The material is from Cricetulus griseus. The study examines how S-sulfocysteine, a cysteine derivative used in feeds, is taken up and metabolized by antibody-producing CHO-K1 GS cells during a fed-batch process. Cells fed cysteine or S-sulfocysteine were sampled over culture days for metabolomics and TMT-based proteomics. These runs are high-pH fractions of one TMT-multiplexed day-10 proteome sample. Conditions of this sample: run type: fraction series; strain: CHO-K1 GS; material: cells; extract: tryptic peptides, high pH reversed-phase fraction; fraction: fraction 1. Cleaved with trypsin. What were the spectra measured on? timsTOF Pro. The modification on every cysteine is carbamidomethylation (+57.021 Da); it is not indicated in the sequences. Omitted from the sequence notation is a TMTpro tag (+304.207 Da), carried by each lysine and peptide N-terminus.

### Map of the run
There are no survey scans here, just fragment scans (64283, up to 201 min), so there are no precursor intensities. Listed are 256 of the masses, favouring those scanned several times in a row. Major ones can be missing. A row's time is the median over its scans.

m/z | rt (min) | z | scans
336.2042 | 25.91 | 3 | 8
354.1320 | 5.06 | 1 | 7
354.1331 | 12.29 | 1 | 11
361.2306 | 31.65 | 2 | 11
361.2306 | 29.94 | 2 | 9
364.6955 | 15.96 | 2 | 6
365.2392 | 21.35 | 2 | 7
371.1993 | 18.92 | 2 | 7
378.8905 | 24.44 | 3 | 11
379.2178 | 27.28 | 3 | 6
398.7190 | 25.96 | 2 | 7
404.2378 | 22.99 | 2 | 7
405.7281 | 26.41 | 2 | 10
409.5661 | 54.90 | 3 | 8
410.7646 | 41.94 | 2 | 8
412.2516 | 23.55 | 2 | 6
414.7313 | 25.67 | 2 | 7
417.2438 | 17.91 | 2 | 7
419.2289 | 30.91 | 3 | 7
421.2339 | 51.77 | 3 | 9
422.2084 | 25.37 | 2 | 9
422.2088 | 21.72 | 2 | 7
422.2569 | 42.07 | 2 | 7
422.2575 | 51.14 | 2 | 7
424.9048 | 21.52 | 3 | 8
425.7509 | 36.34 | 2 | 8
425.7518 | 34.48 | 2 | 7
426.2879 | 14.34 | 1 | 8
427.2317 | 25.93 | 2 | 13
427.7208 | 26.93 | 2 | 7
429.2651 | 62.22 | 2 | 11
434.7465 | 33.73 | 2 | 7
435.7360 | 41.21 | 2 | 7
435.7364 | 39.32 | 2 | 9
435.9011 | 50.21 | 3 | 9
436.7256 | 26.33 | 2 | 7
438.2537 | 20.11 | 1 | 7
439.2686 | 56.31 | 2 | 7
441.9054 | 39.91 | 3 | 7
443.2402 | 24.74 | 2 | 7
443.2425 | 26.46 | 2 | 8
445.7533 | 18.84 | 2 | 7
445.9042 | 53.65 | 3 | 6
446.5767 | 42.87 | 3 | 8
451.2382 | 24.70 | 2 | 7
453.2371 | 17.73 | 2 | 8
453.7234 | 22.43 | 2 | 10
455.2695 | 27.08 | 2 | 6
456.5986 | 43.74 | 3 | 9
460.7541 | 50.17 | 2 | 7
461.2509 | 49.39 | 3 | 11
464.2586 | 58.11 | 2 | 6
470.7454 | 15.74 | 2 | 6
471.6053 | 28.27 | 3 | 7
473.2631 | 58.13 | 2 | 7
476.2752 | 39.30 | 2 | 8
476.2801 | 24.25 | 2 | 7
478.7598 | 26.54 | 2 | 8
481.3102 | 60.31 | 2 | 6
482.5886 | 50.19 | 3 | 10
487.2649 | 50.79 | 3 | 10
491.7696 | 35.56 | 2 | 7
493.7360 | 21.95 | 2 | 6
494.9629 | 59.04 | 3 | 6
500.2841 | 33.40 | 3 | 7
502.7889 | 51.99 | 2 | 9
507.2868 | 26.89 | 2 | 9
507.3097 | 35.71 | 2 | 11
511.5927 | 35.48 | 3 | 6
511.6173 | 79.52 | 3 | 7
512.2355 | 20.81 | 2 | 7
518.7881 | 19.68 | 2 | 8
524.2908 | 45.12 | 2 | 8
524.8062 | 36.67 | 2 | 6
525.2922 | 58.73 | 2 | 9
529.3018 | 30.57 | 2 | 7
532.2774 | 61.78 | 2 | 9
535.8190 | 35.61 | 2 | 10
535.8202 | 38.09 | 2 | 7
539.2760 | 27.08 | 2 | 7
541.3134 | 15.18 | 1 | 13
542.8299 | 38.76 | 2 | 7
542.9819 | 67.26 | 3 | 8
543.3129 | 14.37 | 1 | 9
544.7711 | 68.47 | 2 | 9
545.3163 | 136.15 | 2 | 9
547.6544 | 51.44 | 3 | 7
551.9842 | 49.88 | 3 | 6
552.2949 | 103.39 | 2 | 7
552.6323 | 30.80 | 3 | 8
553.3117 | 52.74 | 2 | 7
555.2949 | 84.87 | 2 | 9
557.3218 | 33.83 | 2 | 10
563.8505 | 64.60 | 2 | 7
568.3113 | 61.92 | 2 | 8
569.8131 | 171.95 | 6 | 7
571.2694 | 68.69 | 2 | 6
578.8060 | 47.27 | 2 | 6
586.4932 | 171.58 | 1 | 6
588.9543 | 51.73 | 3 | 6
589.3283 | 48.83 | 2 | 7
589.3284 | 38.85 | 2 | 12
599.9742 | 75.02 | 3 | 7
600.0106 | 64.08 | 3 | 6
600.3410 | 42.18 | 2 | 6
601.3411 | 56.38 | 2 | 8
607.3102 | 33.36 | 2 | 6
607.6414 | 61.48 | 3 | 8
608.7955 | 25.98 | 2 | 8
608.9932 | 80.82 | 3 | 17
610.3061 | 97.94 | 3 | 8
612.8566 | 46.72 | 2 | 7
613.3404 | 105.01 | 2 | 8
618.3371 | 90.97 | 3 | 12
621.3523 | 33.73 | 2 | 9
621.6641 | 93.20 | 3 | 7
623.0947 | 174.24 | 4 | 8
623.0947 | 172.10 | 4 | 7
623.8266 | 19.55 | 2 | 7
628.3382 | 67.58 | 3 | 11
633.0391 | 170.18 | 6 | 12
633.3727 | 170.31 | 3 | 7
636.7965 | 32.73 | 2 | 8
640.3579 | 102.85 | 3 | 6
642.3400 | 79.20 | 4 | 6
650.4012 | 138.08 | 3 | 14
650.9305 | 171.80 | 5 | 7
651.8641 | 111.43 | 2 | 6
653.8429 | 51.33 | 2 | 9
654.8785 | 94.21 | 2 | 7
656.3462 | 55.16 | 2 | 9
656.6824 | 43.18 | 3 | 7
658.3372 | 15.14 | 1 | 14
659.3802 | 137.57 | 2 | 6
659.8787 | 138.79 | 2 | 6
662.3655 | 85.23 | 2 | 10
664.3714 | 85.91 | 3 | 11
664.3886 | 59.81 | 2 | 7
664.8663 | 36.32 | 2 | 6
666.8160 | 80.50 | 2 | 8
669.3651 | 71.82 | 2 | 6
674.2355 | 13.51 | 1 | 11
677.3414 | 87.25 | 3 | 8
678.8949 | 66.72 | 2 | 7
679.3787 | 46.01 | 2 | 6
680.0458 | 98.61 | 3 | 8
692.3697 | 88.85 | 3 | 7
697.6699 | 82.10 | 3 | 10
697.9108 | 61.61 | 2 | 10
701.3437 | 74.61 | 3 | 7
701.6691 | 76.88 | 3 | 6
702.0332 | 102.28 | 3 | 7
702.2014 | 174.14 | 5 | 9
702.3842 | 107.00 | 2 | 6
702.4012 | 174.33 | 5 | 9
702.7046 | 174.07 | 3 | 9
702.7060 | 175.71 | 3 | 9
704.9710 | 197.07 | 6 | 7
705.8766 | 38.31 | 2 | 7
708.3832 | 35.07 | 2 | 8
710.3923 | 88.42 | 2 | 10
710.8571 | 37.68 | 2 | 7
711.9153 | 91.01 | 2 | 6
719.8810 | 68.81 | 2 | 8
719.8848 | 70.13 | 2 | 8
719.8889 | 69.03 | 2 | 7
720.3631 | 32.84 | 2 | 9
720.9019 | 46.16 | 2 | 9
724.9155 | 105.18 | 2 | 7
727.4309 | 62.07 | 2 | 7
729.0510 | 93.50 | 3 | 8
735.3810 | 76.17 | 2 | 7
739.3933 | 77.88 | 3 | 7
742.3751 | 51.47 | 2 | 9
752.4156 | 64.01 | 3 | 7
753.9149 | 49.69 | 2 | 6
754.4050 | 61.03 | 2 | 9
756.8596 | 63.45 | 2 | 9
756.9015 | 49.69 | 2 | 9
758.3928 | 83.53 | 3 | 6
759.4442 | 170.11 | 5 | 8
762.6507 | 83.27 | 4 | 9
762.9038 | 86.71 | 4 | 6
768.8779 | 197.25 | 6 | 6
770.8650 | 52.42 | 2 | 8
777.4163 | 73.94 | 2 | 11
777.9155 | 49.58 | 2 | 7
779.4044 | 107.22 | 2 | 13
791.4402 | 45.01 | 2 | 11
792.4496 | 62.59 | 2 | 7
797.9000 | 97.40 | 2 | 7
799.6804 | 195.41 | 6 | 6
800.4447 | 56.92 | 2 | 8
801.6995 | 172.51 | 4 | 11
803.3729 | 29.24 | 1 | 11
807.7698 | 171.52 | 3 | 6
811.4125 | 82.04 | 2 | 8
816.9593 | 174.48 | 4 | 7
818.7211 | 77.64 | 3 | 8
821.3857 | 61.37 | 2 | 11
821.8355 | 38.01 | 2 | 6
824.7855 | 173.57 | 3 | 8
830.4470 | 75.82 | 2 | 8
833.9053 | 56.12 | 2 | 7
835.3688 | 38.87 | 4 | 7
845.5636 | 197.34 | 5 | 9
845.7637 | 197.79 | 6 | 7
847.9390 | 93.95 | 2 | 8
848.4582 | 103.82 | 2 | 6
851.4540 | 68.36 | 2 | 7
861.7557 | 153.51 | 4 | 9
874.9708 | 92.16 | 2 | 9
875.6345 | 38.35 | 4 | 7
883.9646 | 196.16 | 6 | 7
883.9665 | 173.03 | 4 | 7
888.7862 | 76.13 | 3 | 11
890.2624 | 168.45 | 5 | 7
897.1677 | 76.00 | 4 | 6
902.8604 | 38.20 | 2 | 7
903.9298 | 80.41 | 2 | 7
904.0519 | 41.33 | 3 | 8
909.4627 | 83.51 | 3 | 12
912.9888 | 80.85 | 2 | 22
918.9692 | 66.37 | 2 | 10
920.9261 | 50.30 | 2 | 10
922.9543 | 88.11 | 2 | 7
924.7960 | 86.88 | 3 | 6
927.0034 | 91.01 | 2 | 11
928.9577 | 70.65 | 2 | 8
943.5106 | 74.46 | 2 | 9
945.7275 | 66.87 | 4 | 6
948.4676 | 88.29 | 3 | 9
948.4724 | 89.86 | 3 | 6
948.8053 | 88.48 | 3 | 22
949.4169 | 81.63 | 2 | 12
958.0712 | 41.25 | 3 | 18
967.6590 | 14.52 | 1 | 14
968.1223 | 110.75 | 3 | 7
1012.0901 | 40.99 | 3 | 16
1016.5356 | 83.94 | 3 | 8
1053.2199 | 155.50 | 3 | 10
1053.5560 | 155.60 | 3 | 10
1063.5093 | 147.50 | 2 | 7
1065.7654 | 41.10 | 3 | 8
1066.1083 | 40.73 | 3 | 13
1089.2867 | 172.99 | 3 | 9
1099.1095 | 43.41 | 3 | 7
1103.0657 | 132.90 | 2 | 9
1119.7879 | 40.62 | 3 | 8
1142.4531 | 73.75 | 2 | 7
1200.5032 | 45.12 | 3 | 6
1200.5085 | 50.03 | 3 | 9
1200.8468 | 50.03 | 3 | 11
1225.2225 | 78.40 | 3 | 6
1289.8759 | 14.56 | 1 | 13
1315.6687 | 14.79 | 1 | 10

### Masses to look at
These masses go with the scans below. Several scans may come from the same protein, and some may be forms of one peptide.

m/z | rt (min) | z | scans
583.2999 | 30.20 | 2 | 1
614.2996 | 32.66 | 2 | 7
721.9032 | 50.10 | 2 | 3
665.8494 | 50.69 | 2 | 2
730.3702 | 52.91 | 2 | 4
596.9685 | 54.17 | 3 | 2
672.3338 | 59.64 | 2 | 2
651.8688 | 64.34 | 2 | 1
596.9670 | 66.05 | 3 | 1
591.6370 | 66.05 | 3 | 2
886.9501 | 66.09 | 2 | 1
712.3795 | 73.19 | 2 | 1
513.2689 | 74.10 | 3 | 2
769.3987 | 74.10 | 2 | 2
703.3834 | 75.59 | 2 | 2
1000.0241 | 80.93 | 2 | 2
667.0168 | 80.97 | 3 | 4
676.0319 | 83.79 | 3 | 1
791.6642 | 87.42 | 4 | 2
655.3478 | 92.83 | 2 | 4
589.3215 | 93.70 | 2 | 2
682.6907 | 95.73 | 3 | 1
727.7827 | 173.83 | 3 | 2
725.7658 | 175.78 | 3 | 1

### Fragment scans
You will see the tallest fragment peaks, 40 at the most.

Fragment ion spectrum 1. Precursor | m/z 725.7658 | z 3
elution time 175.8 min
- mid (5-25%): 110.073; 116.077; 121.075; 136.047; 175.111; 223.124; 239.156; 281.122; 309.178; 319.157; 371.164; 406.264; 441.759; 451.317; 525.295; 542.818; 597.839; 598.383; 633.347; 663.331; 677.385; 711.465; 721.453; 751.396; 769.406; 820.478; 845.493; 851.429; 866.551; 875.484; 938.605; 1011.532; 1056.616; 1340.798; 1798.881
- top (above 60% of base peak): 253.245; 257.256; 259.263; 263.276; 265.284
Best match: EFSTLELLNILFK
ID confidence: probable, 90%
Interpreted peaks: 451.317 is y1+, 598.383 is y2+, 711.465 is y3+, 938.605 is y5+, 769.406 is b4+, 1011.532 is b6+, 751.396 is b4-H2O+, 406.264 is a1+

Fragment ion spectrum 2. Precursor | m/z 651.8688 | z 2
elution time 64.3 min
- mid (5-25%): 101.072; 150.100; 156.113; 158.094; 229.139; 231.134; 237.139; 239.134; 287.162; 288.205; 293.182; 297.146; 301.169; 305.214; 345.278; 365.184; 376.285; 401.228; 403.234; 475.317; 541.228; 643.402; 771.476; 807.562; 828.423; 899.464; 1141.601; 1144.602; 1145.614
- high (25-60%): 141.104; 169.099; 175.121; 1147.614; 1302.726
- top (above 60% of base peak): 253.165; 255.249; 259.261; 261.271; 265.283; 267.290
Best match: VAPAQEDLR
ID confidence: probable, 90%
Interpreted peaks: 175.121 is y1+, 288.205 is y2+, 403.234 is y3+, 828.423 is y7+, 899.464 is y8+, 475.317 is b2+, 643.402 is b4+, 771.476 is b5+, 158.094 is y1-NH3+, 376.285 is a1+, 101.072 is immonium Q, 305.214 is tag ion

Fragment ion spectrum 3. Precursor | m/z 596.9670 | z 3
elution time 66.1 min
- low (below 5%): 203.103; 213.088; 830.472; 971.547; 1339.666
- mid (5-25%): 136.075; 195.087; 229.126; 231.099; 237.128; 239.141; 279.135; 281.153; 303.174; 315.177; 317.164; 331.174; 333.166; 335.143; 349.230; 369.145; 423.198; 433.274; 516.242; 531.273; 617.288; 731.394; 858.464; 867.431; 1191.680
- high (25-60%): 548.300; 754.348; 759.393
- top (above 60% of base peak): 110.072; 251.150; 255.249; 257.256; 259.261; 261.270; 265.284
Best match: QDPNVLHTEEM(+15.99)R
ID confidence: probable, 90%
Interpreted peaks: 433.274 is b1+, 548.300 is b2+, 759.393 is b4+, 858.464 is b5+, 971.547 is b6+, 516.242 is y4-CH4SO+, 617.288 is y5-CH4SO+, 754.348 is y6-CH4SO+, 867.431 is y7-CH4SO+, 531.273 is b2-NH3+, 830.472 is a5+, 110.072 is immonium H

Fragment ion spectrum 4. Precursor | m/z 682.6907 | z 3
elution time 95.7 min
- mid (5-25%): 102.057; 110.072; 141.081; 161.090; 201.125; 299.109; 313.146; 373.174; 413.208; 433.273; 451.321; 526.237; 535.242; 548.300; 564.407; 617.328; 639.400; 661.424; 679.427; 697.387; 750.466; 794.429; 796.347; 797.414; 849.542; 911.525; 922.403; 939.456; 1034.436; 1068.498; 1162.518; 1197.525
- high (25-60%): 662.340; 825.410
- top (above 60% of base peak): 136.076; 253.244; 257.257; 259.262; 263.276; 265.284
Best match: QDNYNEEVADLK
ID confidence: secure, 99%
Interpreted peaks: 451.321 is y1+, 564.407 is y2+, 679.427 is y3+, 750.466 is y4+, 849.542 is y5+, 433.273 is b1+, 548.300 is b2+, 662.340 is b3+, 825.410 is b4+, 939.456 is b5+, 1068.498 is b6+, 1197.525 is b7+, 661.424 is y3-H2O+, 797.414 is a4+, 136.076 is immonium Y

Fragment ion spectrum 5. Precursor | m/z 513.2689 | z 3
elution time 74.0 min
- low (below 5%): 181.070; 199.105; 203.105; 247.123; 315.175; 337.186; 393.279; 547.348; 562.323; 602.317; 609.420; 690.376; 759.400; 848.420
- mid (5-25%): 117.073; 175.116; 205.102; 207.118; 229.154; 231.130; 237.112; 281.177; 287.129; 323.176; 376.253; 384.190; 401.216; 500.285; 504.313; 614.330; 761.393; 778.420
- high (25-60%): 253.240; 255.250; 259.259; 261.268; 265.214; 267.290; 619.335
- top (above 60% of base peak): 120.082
Best match: AQDASFNVPER
ID confidence: secure, 99%
Interpreted peaks: 175.116 is y1+, 401.216 is y3+, 500.285 is y4+, 614.330 is y5+, 761.393 is y6+, 848.420 is y7+, 376.253 is b1+, 504.313 is b2+, 619.335 is b3+, 690.376 is b4+, 384.190 is y3-NH3+, 602.317 is b3-NH3+, 759.400 is b5-H2O+, 120.082 is immonium F

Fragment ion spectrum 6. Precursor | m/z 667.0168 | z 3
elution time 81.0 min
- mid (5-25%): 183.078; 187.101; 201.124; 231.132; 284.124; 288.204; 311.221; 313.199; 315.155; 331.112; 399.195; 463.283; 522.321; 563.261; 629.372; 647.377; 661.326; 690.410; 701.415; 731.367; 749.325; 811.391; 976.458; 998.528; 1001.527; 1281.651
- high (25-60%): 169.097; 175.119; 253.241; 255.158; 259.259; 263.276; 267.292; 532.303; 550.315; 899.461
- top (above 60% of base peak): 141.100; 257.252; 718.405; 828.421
Compared with scan 2, this peptide measures about 696.31 Da heavier. Recurring here: scan 2's y1+, y2+, y7+ and y8+.
Best match: SASPAPADVAPAQEDLR
ID confidence: secure, 99%
Interpreted peaks: 175.119 is y1+, 288.204 is y2+, 731.367 is y6+, 828.421 is y7+, 899.461 is y8+, 998.528 is y9+, 1281.651 is y12+, 463.283 is b2+, 550.315 is b3+, 647.377 is b4+, 718.405 is b5+, 1001.527 is b8+, 811.391 is y7-NH3+, 532.303 is b3-H2O+, 522.321 is a3+, 690.410 is a5+, 169.097 is int. PA, 284.124 is int. PAD

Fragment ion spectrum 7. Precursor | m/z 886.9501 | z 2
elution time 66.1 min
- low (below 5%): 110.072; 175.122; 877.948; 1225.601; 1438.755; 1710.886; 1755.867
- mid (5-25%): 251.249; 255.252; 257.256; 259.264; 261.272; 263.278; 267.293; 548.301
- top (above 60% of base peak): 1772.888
Best match: QDPNVLHTEEMR
ID confidence: uncertain, 60%
Interpreted peaks: 175.122 is y1+, 1225.601 is y10+, 548.301 is b2+, 877.948 is parent-H2O++, 1772.888 is parent+, 110.072 is immonium H

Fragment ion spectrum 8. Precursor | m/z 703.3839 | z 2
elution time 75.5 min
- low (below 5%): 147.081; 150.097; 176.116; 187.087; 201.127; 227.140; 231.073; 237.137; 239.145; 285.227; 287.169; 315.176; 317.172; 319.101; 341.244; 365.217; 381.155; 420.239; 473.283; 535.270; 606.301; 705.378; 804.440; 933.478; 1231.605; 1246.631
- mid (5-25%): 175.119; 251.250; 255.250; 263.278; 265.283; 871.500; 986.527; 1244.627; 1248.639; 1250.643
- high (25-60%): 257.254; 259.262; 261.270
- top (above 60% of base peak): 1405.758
Best match: DDAVVEQVAR
ID confidence: probable, 90%
Interpreted peaks: 175.119 is y1+, 473.283 is y4+, 871.500 is y8+, 986.527 is y9+, 420.239 is b1+, 535.270 is b2+, 606.301 is b3+, 705.378 is b4+, 804.440 is b5+, 933.478 is b6+, 1405.758 is parent+

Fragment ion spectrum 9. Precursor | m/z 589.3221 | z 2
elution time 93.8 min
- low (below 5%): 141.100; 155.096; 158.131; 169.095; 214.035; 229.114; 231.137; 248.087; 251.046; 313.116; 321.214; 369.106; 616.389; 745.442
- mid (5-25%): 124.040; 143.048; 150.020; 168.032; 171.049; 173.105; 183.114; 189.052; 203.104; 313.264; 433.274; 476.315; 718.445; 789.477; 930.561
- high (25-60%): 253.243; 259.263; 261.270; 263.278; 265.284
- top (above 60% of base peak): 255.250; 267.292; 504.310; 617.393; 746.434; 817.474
Best match: GAAIEALND
ID confidence: secure, 98%
Interpreted peaks: 248.087 is y2+, 433.274 is b2+, 504.310 is b3+, 617.393 is b4+, 746.434 is b5+, 817.474 is b6+, 930.561 is b7+, 476.315 is a3+, 718.445 is a5+, 789.477 is a6+

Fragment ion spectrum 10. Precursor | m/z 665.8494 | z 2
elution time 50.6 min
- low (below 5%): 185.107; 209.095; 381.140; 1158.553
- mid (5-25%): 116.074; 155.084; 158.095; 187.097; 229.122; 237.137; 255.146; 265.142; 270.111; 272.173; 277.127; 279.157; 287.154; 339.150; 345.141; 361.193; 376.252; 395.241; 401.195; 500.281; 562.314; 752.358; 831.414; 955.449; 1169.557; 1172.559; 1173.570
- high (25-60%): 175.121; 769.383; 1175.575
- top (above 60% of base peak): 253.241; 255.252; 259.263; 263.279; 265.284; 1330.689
Best match: AGEPGDVEPR
ID confidence: secure, 99%
Interpreted peaks: 175.121 is y1+, 272.173 is y2+, 500.281 is y4+, 769.383 is y7+, 955.449 is y9+, 376.252 is b1+, 562.314 is b3+, 831.414 is b6+, 158.095 is y1-NH3+, 255.146 is y2-NH3+, 752.358 is y7-NH3+, 1330.689 is parent+, 270.111 is int. PGD

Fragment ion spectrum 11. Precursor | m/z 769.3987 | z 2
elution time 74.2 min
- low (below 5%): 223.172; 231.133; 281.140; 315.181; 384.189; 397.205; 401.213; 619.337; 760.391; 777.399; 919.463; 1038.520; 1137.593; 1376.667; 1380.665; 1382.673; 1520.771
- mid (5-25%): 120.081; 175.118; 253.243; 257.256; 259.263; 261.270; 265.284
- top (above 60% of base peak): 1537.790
Same neutral mass as scan 5, at another charge and at about the same time. Recurring here: scan 5's b3+, y1+ and y3+.
Best match: AQDASFNVPER
ID confidence: probable, 90%
Interpreted peaks: 175.118 is y1+, 401.213 is y3+, 919.463 is y8+, 619.337 is b3+, 777.399 is b5+, 1038.520 is b7+, 1137.593 is b8+, 384.189 is y3-NH3+, 760.391 is parent-H2O++, 1537.790 is parent+, 120.081 is immonium F

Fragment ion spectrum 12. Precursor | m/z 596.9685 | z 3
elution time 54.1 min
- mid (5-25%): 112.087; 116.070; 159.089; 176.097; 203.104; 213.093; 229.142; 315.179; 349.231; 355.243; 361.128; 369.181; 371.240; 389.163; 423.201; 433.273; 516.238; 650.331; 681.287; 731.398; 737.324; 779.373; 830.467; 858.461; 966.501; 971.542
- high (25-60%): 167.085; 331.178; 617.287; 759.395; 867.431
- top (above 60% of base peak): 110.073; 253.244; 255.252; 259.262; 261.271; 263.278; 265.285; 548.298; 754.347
The same precursor as scan 3, but 12 min earlier. Recurring here: scan 3's b1+, b2+, b4+, b5+ and b6+.
Best match: QDPNVLHTEEM(+15.99)R
ID confidence: secure, 99%
Interpreted peaks: 681.287 is y5+, 433.273 is b1+, 548.298 is b2+, 759.395 is b4+, 858.461 is b5+, 971.542 is b6+, 516.238 is y4-CH4SO+, 617.287 is y5-CH4SO+, 754.347 is y6-CH4SO+, 867.431 is y7-CH4SO+, 966.501 is y8-CH4SO+, 731.398 is a4+, 830.467 is a5+, 110.073 is immonium H, 112.087 is immonium R-NH3

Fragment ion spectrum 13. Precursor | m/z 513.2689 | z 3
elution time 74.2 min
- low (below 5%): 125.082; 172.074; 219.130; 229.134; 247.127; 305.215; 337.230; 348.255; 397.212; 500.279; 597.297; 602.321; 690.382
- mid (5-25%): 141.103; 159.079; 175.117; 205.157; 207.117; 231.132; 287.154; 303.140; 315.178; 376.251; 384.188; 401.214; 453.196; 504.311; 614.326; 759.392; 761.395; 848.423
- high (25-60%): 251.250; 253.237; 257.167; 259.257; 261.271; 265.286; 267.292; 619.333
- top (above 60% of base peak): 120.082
The same precursor as scan 5 and at about the same time. The peaks in common include scan 5's b3+, b4+, y1+, y3+, y4+, y5+, y6+ and y7+.
Best match: AQDASFNVPER
ID confidence: secure, 99%
Interpreted peaks: 175.117 is y1+, 401.214 is y3+, 500.279 is y4+, 614.326 is y5+, 761.395 is y6+, 848.423 is y7+, 376.251 is b1+, 504.311 is b2+, 619.333 is b3+, 690.382 is b4+, 384.188 is y3-NH3+, 597.297 is y5-NH3+, 602.321 is b3-NH3+, 759.392 is b5-H2O+, 348.255 is a1+, 120.082 is immonium F, 305.215 is tag ion

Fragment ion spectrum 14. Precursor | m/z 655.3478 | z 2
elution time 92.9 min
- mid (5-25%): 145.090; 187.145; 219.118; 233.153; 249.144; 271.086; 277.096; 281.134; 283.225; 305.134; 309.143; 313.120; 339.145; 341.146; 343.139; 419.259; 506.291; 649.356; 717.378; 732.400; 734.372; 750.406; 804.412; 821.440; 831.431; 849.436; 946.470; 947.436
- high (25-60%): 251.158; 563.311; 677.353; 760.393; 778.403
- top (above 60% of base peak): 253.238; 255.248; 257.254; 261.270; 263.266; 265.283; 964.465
Best match: NSGNTADITI
ID confidence: secure, 99%
Interpreted peaks: 233.153 is y2+, 804.412 is y8+, 419.259 is b1+, 506.291 is b2+, 563.311 is b3+, 677.353 is b4+, 778.403 is b5+, 849.436 is b6+, 964.465 is b7+, 760.393 is b5-H2O+, 831.431 is b6-H2O+, 947.436 is b7-NH3+, 649.356 is a4+, 750.406 is a5+, 821.440 is a6+

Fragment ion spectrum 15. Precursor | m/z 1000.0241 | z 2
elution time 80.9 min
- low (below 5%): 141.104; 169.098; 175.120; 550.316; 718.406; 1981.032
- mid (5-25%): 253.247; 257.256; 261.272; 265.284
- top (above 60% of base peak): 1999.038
The same neutral mass as scan 6, in a different charge state and at about the same time. Shared peaks include scan 6's b3+, b5+ and y1+.
Best match: SASPAPADVAPAQEDLR
ID confidence: uncertain, 60%
Interpreted peaks: 175.120 is y1+, 550.316 is b3+, 718.406 is b5+, 1999.038 is parent+

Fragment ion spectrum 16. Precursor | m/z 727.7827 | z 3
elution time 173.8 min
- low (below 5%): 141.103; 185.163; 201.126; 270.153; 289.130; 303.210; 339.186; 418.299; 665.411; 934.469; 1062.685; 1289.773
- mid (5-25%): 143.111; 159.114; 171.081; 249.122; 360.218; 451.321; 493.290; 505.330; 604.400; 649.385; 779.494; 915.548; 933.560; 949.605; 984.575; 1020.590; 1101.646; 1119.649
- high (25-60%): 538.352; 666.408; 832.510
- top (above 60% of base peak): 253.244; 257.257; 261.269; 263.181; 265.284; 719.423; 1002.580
Best match: LSVDLTSVLGLLQSK
ID confidence: secure, 99%
Interpreted peaks: 451.321 is y1+, 538.352 is y2+, 666.408 is y3+, 779.494 is y4+, 949.605 is y6+, 1062.685 is y7+, 418.299 is b1+, 505.330 is b2+, 604.400 is b3+, 719.423 is b4+, 832.510 is b5+, 933.560 is b6+, 1020.590 is b7+, 1119.649 is b8+, 1289.773 is b10+, 649.385 is y3-NH3+, 915.548 is b6-H2O+, 1002.580 is b7-H2O+, 1101.646 is b8-H2O+

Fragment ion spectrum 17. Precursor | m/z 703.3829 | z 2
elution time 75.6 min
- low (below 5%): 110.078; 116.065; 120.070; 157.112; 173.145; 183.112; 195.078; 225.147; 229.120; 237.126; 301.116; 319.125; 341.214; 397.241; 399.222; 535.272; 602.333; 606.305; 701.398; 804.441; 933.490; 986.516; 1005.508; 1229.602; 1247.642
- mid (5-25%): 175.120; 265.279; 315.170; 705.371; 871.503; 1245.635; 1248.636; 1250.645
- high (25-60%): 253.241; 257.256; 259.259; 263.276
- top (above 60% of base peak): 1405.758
The same precursor as scan 8 and at about the same time. The peaks in common include that scan's b2+, b3+, b4+, b5+, b6+, y1+, y8+ and y9+.
Best match: DDAVVEQVAR
ID confidence: probable, 90%
Interpreted peaks: 175.120 is y1+, 602.333 is y5+, 701.398 is y6+, 871.503 is y8+, 986.516 is y9+, 535.272 is b2+, 606.305 is b3+, 705.371 is b4+, 804.441 is b5+, 933.490 is b6+, 1405.758 is parent+

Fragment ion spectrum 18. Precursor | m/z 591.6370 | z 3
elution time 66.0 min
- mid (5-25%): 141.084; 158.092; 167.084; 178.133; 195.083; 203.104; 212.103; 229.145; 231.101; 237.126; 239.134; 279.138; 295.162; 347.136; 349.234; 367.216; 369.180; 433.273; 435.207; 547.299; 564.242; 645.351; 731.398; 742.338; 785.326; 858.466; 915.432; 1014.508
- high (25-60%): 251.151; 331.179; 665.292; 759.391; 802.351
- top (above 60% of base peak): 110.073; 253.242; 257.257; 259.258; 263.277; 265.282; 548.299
Against scan 3, this peptide measures about 15.99 Da lighter. Shared peaks include scan 3's b1+, b2+, b4+ and b5+.
Best match: QDPNVLHTEEMR
ID confidence: secure, 99%
Interpreted peaks: 435.207 is y3+, 564.242 is y4+, 665.292 is y5+, 802.351 is y6+, 915.432 is y7+, 1014.508 is y8+, 433.273 is b1+, 548.299 is b2+, 645.351 is b3+, 759.391 is b4+, 858.466 is b5+, 158.092 is y1-NH3+, 785.326 is y6-NH3+, 731.398 is a4+, 110.073 is immonium H

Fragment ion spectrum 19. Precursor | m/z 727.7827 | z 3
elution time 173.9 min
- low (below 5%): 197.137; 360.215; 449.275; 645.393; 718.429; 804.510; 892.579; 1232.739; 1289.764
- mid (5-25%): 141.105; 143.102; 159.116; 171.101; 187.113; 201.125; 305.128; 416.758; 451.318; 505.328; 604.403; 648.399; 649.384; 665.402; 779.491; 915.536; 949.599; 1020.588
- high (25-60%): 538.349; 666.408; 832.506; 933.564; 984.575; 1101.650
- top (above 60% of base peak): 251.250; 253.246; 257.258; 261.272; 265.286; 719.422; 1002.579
Same precursor as scan 16 and at about the same time. The peaks in common include that scan's b6+, b7+, b10+, y1+, y2+, y3+, y4+ and y6+.
Best match: LSVDLTSVLGLLQSK
ID confidence: secure, 99%
Interpreted peaks: 451.318 is y1+, 538.349 is y2+, 666.408 is y3+, 779.491 is y4+, 892.579 is y5+, 949.599 is y6+, 505.328 is b2+, 604.403 is b3+, 719.422 is b4+, 832.506 is b5+, 933.564 is b6+, 1020.588 is b7+, 1232.739 is b9+, 1289.764 is b10+, 648.399 is y3-H2O+, 649.384 is y3-NH3+, 915.536 is b6-H2O+, 1002.579 is b7-H2O+, 1101.650 is b8-H2O+, 804.510 is a5+

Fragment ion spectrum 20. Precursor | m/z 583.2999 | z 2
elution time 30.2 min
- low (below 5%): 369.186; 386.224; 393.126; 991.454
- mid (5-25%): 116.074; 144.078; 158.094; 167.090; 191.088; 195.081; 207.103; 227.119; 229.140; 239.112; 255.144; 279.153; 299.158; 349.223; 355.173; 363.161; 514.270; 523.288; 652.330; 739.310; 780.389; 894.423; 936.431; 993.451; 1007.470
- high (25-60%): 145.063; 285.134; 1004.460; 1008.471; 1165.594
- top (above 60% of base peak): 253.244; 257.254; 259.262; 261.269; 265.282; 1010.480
Best match: SMEQNPR
ID confidence: probable, 90%
Interpreted peaks: 514.270 is y4+, 523.288 is b2+, 652.330 is b3+, 780.389 is b4+, 158.094 is y1-NH3+, 255.144 is y2-NH3+, 369.186 is y3-NH3+, 1165.594 is parent+

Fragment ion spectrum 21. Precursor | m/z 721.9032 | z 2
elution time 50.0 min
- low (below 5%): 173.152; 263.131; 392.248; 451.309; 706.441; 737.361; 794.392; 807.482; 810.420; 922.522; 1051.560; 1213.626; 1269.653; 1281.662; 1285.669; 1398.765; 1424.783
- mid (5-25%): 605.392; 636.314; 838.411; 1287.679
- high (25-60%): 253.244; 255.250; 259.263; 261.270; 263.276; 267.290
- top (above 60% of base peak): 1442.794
Best match: SEDTTPGK
ID confidence: probable, 90%
Interpreted peaks: 605.392 is y3+, 706.441 is y4+, 807.482 is y5+, 922.522 is y6+, 1051.560 is y7+, 392.248 is b1+, 636.314 is b3+, 737.361 is b4+, 838.411 is b5+, 810.420 is a5+, 1442.794 is parent+

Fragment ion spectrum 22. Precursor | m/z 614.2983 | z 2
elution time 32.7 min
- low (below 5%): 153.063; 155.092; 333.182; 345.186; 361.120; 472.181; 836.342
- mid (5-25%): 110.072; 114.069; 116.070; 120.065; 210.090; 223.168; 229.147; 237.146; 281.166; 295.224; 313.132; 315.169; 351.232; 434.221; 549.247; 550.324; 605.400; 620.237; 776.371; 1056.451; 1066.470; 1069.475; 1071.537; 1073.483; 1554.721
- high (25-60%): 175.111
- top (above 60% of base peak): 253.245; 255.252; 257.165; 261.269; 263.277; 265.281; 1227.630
Best match: SSAEDQMR
ID confidence: probable, 90%
Interpreted peaks: 434.221 is y3+, 549.247 is y4+, 836.342 is y7+, 550.324 is b3+, 776.371 is b5-H2O+

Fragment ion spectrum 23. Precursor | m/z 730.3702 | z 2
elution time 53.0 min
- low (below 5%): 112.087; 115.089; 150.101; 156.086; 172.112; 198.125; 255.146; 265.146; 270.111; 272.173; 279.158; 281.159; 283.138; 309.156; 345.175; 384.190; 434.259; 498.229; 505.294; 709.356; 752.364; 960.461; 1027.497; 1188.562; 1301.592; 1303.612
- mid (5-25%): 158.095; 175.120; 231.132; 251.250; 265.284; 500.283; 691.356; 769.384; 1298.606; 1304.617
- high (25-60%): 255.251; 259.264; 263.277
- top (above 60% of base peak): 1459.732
Relative to scan 10, this peptide measures about 129.04 Da heavier. Shared peaks include scan 10's y1+, y2+, y4+ and y7+. Shifted by that mass: that scan's b1+ to 505.294 (b2+ here), b3+ to 691.356 (b4+ here), b6+ to 960.461 (b7+ here).
Best match: EAGEPGDVEPR
ID confidence: secure, 99%
Interpreted peaks: 175.120 is y1+, 272.173 is y2+, 500.283 is y4+, 769.384 is y7+, 434.259 is b1+, 505.294 is b2+, 691.356 is b4+, 960.461 is b7+, 1188.562 is b9+, 158.095 is y1-NH3+, 255.146 is y2-NH3+, 384.190 is y3-NH3+, 752.364 is y7-NH3+, 1459.732 is parent+, 112.087 is immonium R-NH3

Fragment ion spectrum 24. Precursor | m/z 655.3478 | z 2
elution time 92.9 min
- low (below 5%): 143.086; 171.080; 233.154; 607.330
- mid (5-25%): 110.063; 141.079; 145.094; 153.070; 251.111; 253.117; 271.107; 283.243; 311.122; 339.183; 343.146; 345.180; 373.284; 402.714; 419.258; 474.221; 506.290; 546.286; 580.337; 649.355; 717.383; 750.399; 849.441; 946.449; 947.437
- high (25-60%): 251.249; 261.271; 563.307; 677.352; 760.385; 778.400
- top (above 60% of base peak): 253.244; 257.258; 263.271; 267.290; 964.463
Same precursor as scan 14 and at about the same time. Recurring here: scan 14's b1+, b2+, b3+, b4+, b5+, b6+, b7+ and y2+.
Best match: NSGNTADITI
ID confidence: secure, 99%
Interpreted peaks: 233.154 is y2+, 419.258 is b1+, 506.290 is b2+, 563.307 is b3+, 677.352 is b4+, 778.400 is b5+, 849.441 is b6+, 964.463 is b7+, 546.286 is b3-NH3+, 760.385 is b5-H2O+, 946.449 is b7-H2O+, 947.437 is b7-NH3+, 649.355 is a4+

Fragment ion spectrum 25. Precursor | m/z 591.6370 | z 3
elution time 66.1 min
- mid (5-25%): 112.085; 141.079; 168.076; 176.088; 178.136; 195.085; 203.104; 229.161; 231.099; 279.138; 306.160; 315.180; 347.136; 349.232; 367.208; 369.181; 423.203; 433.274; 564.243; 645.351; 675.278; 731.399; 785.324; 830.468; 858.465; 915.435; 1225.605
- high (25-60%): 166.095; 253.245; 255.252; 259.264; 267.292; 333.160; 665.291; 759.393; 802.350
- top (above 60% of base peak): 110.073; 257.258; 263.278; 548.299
The same precursor as scan 18 and at about the same time. Shared peaks include scan 18's b2+, b3+, b4+, b5+, y4+, y5+, y6+ and y7+.
Best match: QDPNVLHTEEMR
ID confidence: secure, 99%
Interpreted peaks: 306.160 is y2+, 564.243 is y4+, 665.291 is y5+, 802.350 is y6+, 915.435 is y7+, 1225.605 is y10+, 433.274 is b1+, 548.299 is b2+, 645.351 is b3+, 759.393 is b4+, 858.465 is b5+, 785.324 is y6-NH3+, 731.399 is a4+, 830.468 is a5+, 110.073 is immonium H

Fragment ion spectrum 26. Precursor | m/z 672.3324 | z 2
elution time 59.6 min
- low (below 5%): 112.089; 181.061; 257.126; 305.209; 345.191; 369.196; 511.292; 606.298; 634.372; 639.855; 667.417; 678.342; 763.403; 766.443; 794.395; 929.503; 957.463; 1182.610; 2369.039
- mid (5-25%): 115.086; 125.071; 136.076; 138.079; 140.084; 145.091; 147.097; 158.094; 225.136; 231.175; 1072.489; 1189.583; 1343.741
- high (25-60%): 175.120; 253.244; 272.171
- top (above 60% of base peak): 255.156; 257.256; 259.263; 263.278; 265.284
Best match: TVECYDPR
ID confidence: secure, 98%
Interpreted peaks: 175.120 is y1+, 272.171 is y2+, 634.372 is b3+, 794.395 is b4+, 957.463 is b5+, 1072.489 is b6+, 158.094 is y1-NH3+, 136.076 is immonium Y

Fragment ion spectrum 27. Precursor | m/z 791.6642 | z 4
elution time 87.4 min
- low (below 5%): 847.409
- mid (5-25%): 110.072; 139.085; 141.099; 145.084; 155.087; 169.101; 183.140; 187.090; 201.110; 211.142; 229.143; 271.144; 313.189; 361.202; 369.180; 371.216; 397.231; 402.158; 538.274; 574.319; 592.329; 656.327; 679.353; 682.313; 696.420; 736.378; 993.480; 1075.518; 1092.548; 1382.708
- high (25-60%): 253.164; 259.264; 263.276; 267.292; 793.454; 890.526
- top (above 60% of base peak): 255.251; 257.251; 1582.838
Best match: DATSGQEVVTAGATPAAAGEGQPPSTGK
ID confidence: probable, 90%
Interpreted peaks: 696.420 is y4+, 890.526 is y6+, 592.329 is b3+, 679.353 is b4+, 736.378 is b5+, 993.480 is b7+, 1092.548 is b8+, 574.319 is b3-H2O+, 847.409 is b6-NH3+, 1075.518 is b8-NH3+

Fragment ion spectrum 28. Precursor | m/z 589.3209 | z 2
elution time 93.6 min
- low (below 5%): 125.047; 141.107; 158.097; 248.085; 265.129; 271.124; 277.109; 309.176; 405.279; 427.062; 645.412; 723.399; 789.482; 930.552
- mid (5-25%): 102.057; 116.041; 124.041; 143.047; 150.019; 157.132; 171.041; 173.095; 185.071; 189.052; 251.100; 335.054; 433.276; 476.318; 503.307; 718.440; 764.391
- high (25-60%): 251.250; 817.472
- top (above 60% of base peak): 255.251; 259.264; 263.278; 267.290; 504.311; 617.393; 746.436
Same precursor as scan 9 and at about the same time. Recurring here: that scan's b2+, b3+, b4+, b5+, b6+, b7+ and y2+.
Best match: GAAIEALND
ID confidence: secure, 98%
Interpreted peaks: 248.085 is y2+, 433.276 is b2+, 504.311 is b3+, 617.393 is b4+, 746.436 is b5+, 817.472 is b6+, 930.552 is b7+, 405.279 is a2+, 476.318 is a3+, 718.440 is a5+, 789.482 is a6+

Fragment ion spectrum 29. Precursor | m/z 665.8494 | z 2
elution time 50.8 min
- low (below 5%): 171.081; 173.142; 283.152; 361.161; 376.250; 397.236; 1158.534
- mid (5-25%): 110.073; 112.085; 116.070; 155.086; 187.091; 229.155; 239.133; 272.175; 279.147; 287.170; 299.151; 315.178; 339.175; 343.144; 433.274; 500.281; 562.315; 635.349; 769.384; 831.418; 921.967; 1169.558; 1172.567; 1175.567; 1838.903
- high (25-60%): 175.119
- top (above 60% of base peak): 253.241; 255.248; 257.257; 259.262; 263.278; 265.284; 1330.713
Same precursor as scan 10 and at about the same time. Recurring here: scan 10's b1+, b3+, b6+, y1+, y2+, y4+ and y7+.
Best match: AGEPGDVEPR
ID confidence: probable, 85%
Interpreted peaks: 175.119 is y1+, 272.175 is y2+, 500.281 is y4+, 769.384 is y7+, 376.250 is b1+, 433.274 is b2+, 562.315 is b3+, 831.418 is b6+, 299.151 is y5-H2O++

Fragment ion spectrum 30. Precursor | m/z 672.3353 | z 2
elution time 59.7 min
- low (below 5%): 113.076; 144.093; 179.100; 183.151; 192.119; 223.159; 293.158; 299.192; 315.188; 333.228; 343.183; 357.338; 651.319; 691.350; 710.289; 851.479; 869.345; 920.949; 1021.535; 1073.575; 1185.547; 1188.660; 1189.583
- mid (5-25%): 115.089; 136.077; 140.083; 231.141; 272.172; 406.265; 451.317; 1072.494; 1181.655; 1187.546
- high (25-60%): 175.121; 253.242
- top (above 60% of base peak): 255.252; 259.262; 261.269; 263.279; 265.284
Same precursor as scan 26 and at about the same time. Shared peaks include scan 26's b6+, y1+ and y2+.
Best match: TVECYDPR
ID confidence: probable, 90%
Interpreted peaks: 175.121 is y1+, 272.172 is y2+, 710.289 is y5+, 406.265 is b1+, 1072.494 is b6+, 136.077 is immonium Y

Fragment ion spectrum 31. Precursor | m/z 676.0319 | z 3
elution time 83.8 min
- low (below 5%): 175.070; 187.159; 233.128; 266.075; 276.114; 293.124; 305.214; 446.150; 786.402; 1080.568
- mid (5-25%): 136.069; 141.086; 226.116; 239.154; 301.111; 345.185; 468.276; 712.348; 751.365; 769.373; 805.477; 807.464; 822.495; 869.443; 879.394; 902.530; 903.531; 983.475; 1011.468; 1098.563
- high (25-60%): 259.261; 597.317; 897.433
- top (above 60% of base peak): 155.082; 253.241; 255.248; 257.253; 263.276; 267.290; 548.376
Best match: YEDGQNLPGAEPK
ID confidence: secure, 99%
Interpreted peaks: 548.376 is y2+, 805.477 is y5+, 902.530 is y6+, 468.276 is b1+, 597.317 is b2+, 712.348 is b3+, 769.373 is b4+, 897.433 is b5+, 1011.468 is b6+, 751.365 is b4-H2O+, 983.475 is a6+, 305.214 is tag ion

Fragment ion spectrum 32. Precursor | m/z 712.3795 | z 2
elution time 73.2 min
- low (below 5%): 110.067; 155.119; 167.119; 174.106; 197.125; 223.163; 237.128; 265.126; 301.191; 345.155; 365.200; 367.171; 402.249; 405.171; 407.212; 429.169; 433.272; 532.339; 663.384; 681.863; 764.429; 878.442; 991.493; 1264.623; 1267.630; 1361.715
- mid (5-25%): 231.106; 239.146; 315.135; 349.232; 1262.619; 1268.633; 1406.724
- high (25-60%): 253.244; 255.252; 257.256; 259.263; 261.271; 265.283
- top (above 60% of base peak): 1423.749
Best match: QVMTEELNR
ID confidence: probable, 90%
Interpreted peaks: 402.249 is y3+, 991.493 is y8+, 433.272 is b1+, 532.339 is b2+, 663.384 is b3+, 764.429 is b4+, 1423.749 is parent+

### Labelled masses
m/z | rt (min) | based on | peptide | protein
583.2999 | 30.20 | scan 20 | SMEQNPR | Mybbp1a
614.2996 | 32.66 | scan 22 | SSAEDQMR | Syne1
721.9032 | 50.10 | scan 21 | SEDTTPGK | Mybbp1a
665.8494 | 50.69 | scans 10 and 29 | AGEPGDVEPR | Ras GTPase-activating protein-binding protein 1 (A0A9J7KF39)
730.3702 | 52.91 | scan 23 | EAGEPGDVEPR | Ras GTPase-activating protein-binding protein 1 (A0A9J7KF39)
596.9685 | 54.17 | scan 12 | QDPNVLHTEEM(+15.99)R | St13
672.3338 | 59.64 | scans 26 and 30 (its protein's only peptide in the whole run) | TVECYDPR | Ivns1abp (rests on one peptide)
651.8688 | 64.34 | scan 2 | VAPAQEDLR | Ras GTPase-activating protein-binding protein 1 (A0A9J7KF39)
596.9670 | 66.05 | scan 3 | QDPNVLHTEEM(+15.99)R | St13
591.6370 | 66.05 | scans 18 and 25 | QDPNVLHTEEMR | St13
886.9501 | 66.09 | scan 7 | QDPNVLHTEEMR (uncertain) | St13, if the peptide is right
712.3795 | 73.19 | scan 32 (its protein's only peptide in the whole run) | QVMTEELNR | Kif23 (rests on one peptide)
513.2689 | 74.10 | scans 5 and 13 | AQDASFNVPER | Mybbp1a
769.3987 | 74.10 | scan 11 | AQDASFNVPER | Mybbp1a
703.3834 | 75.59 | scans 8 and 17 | DDAVVEQVAR | Mybbp1a
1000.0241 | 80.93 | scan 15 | SASPAPADVAPAQEDLR (uncertain) | Ras GTPase-activating protein-binding protein 1 (A0A9J7KF39), if the peptide is right
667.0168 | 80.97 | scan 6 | SASPAPADVAPAQEDLR | Ras GTPase-activating protein-binding protein 1 (A0A9J7KF39)
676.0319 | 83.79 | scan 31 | YEDGQNLPGAEPK | Mybbp1a
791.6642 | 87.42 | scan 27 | DATSGQEVVTAGATPAAAGEGQPPSTGK | Mybbp1a
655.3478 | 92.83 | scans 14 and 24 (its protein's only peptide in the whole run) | NSGNTADITI | Tmem30a (rests on one peptide)
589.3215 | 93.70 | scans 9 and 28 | GAAIEALND | St13
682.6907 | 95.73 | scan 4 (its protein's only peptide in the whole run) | QDNYNEEVADLK | Ascc3 (rests on one peptide)
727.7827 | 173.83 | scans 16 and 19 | LSVDLTSVLGLLQSK | Mybbp1a
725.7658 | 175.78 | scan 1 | EFSTLELLNILFK | Mybbp1a

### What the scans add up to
- Scans 1, 5, 8, 11, 13, 16, 17, 19, 20, 21, 27 and 31: 8 peptides of Myb-binding protein 1A isoform X3 (Mybbp1a, A0A9J7GDD4). These scans cover residues 432-442, 467-476, 626-632, 943-955, 1084-1096, 1103-1117 and 1192-1227 of its 1347 residues.
- Scans 2, 6, 10, 23 and 29: 4 peptides of Ras GTPase-activating protein-binding protein 1 (LOC100764418, A0A9J7KF39). These scans cover residues 229-245 and 319-329 of its 465 residues. Scan 15 may belong here too.
- Scans 3, 9, 12, 18, 25 and 28: 2 peptides of Hsc70-interacting protein (St13, A0A8C2MK02). These scans cover residues 18-29 and 118-126 of its 368 residues. Scan 7 may belong here too.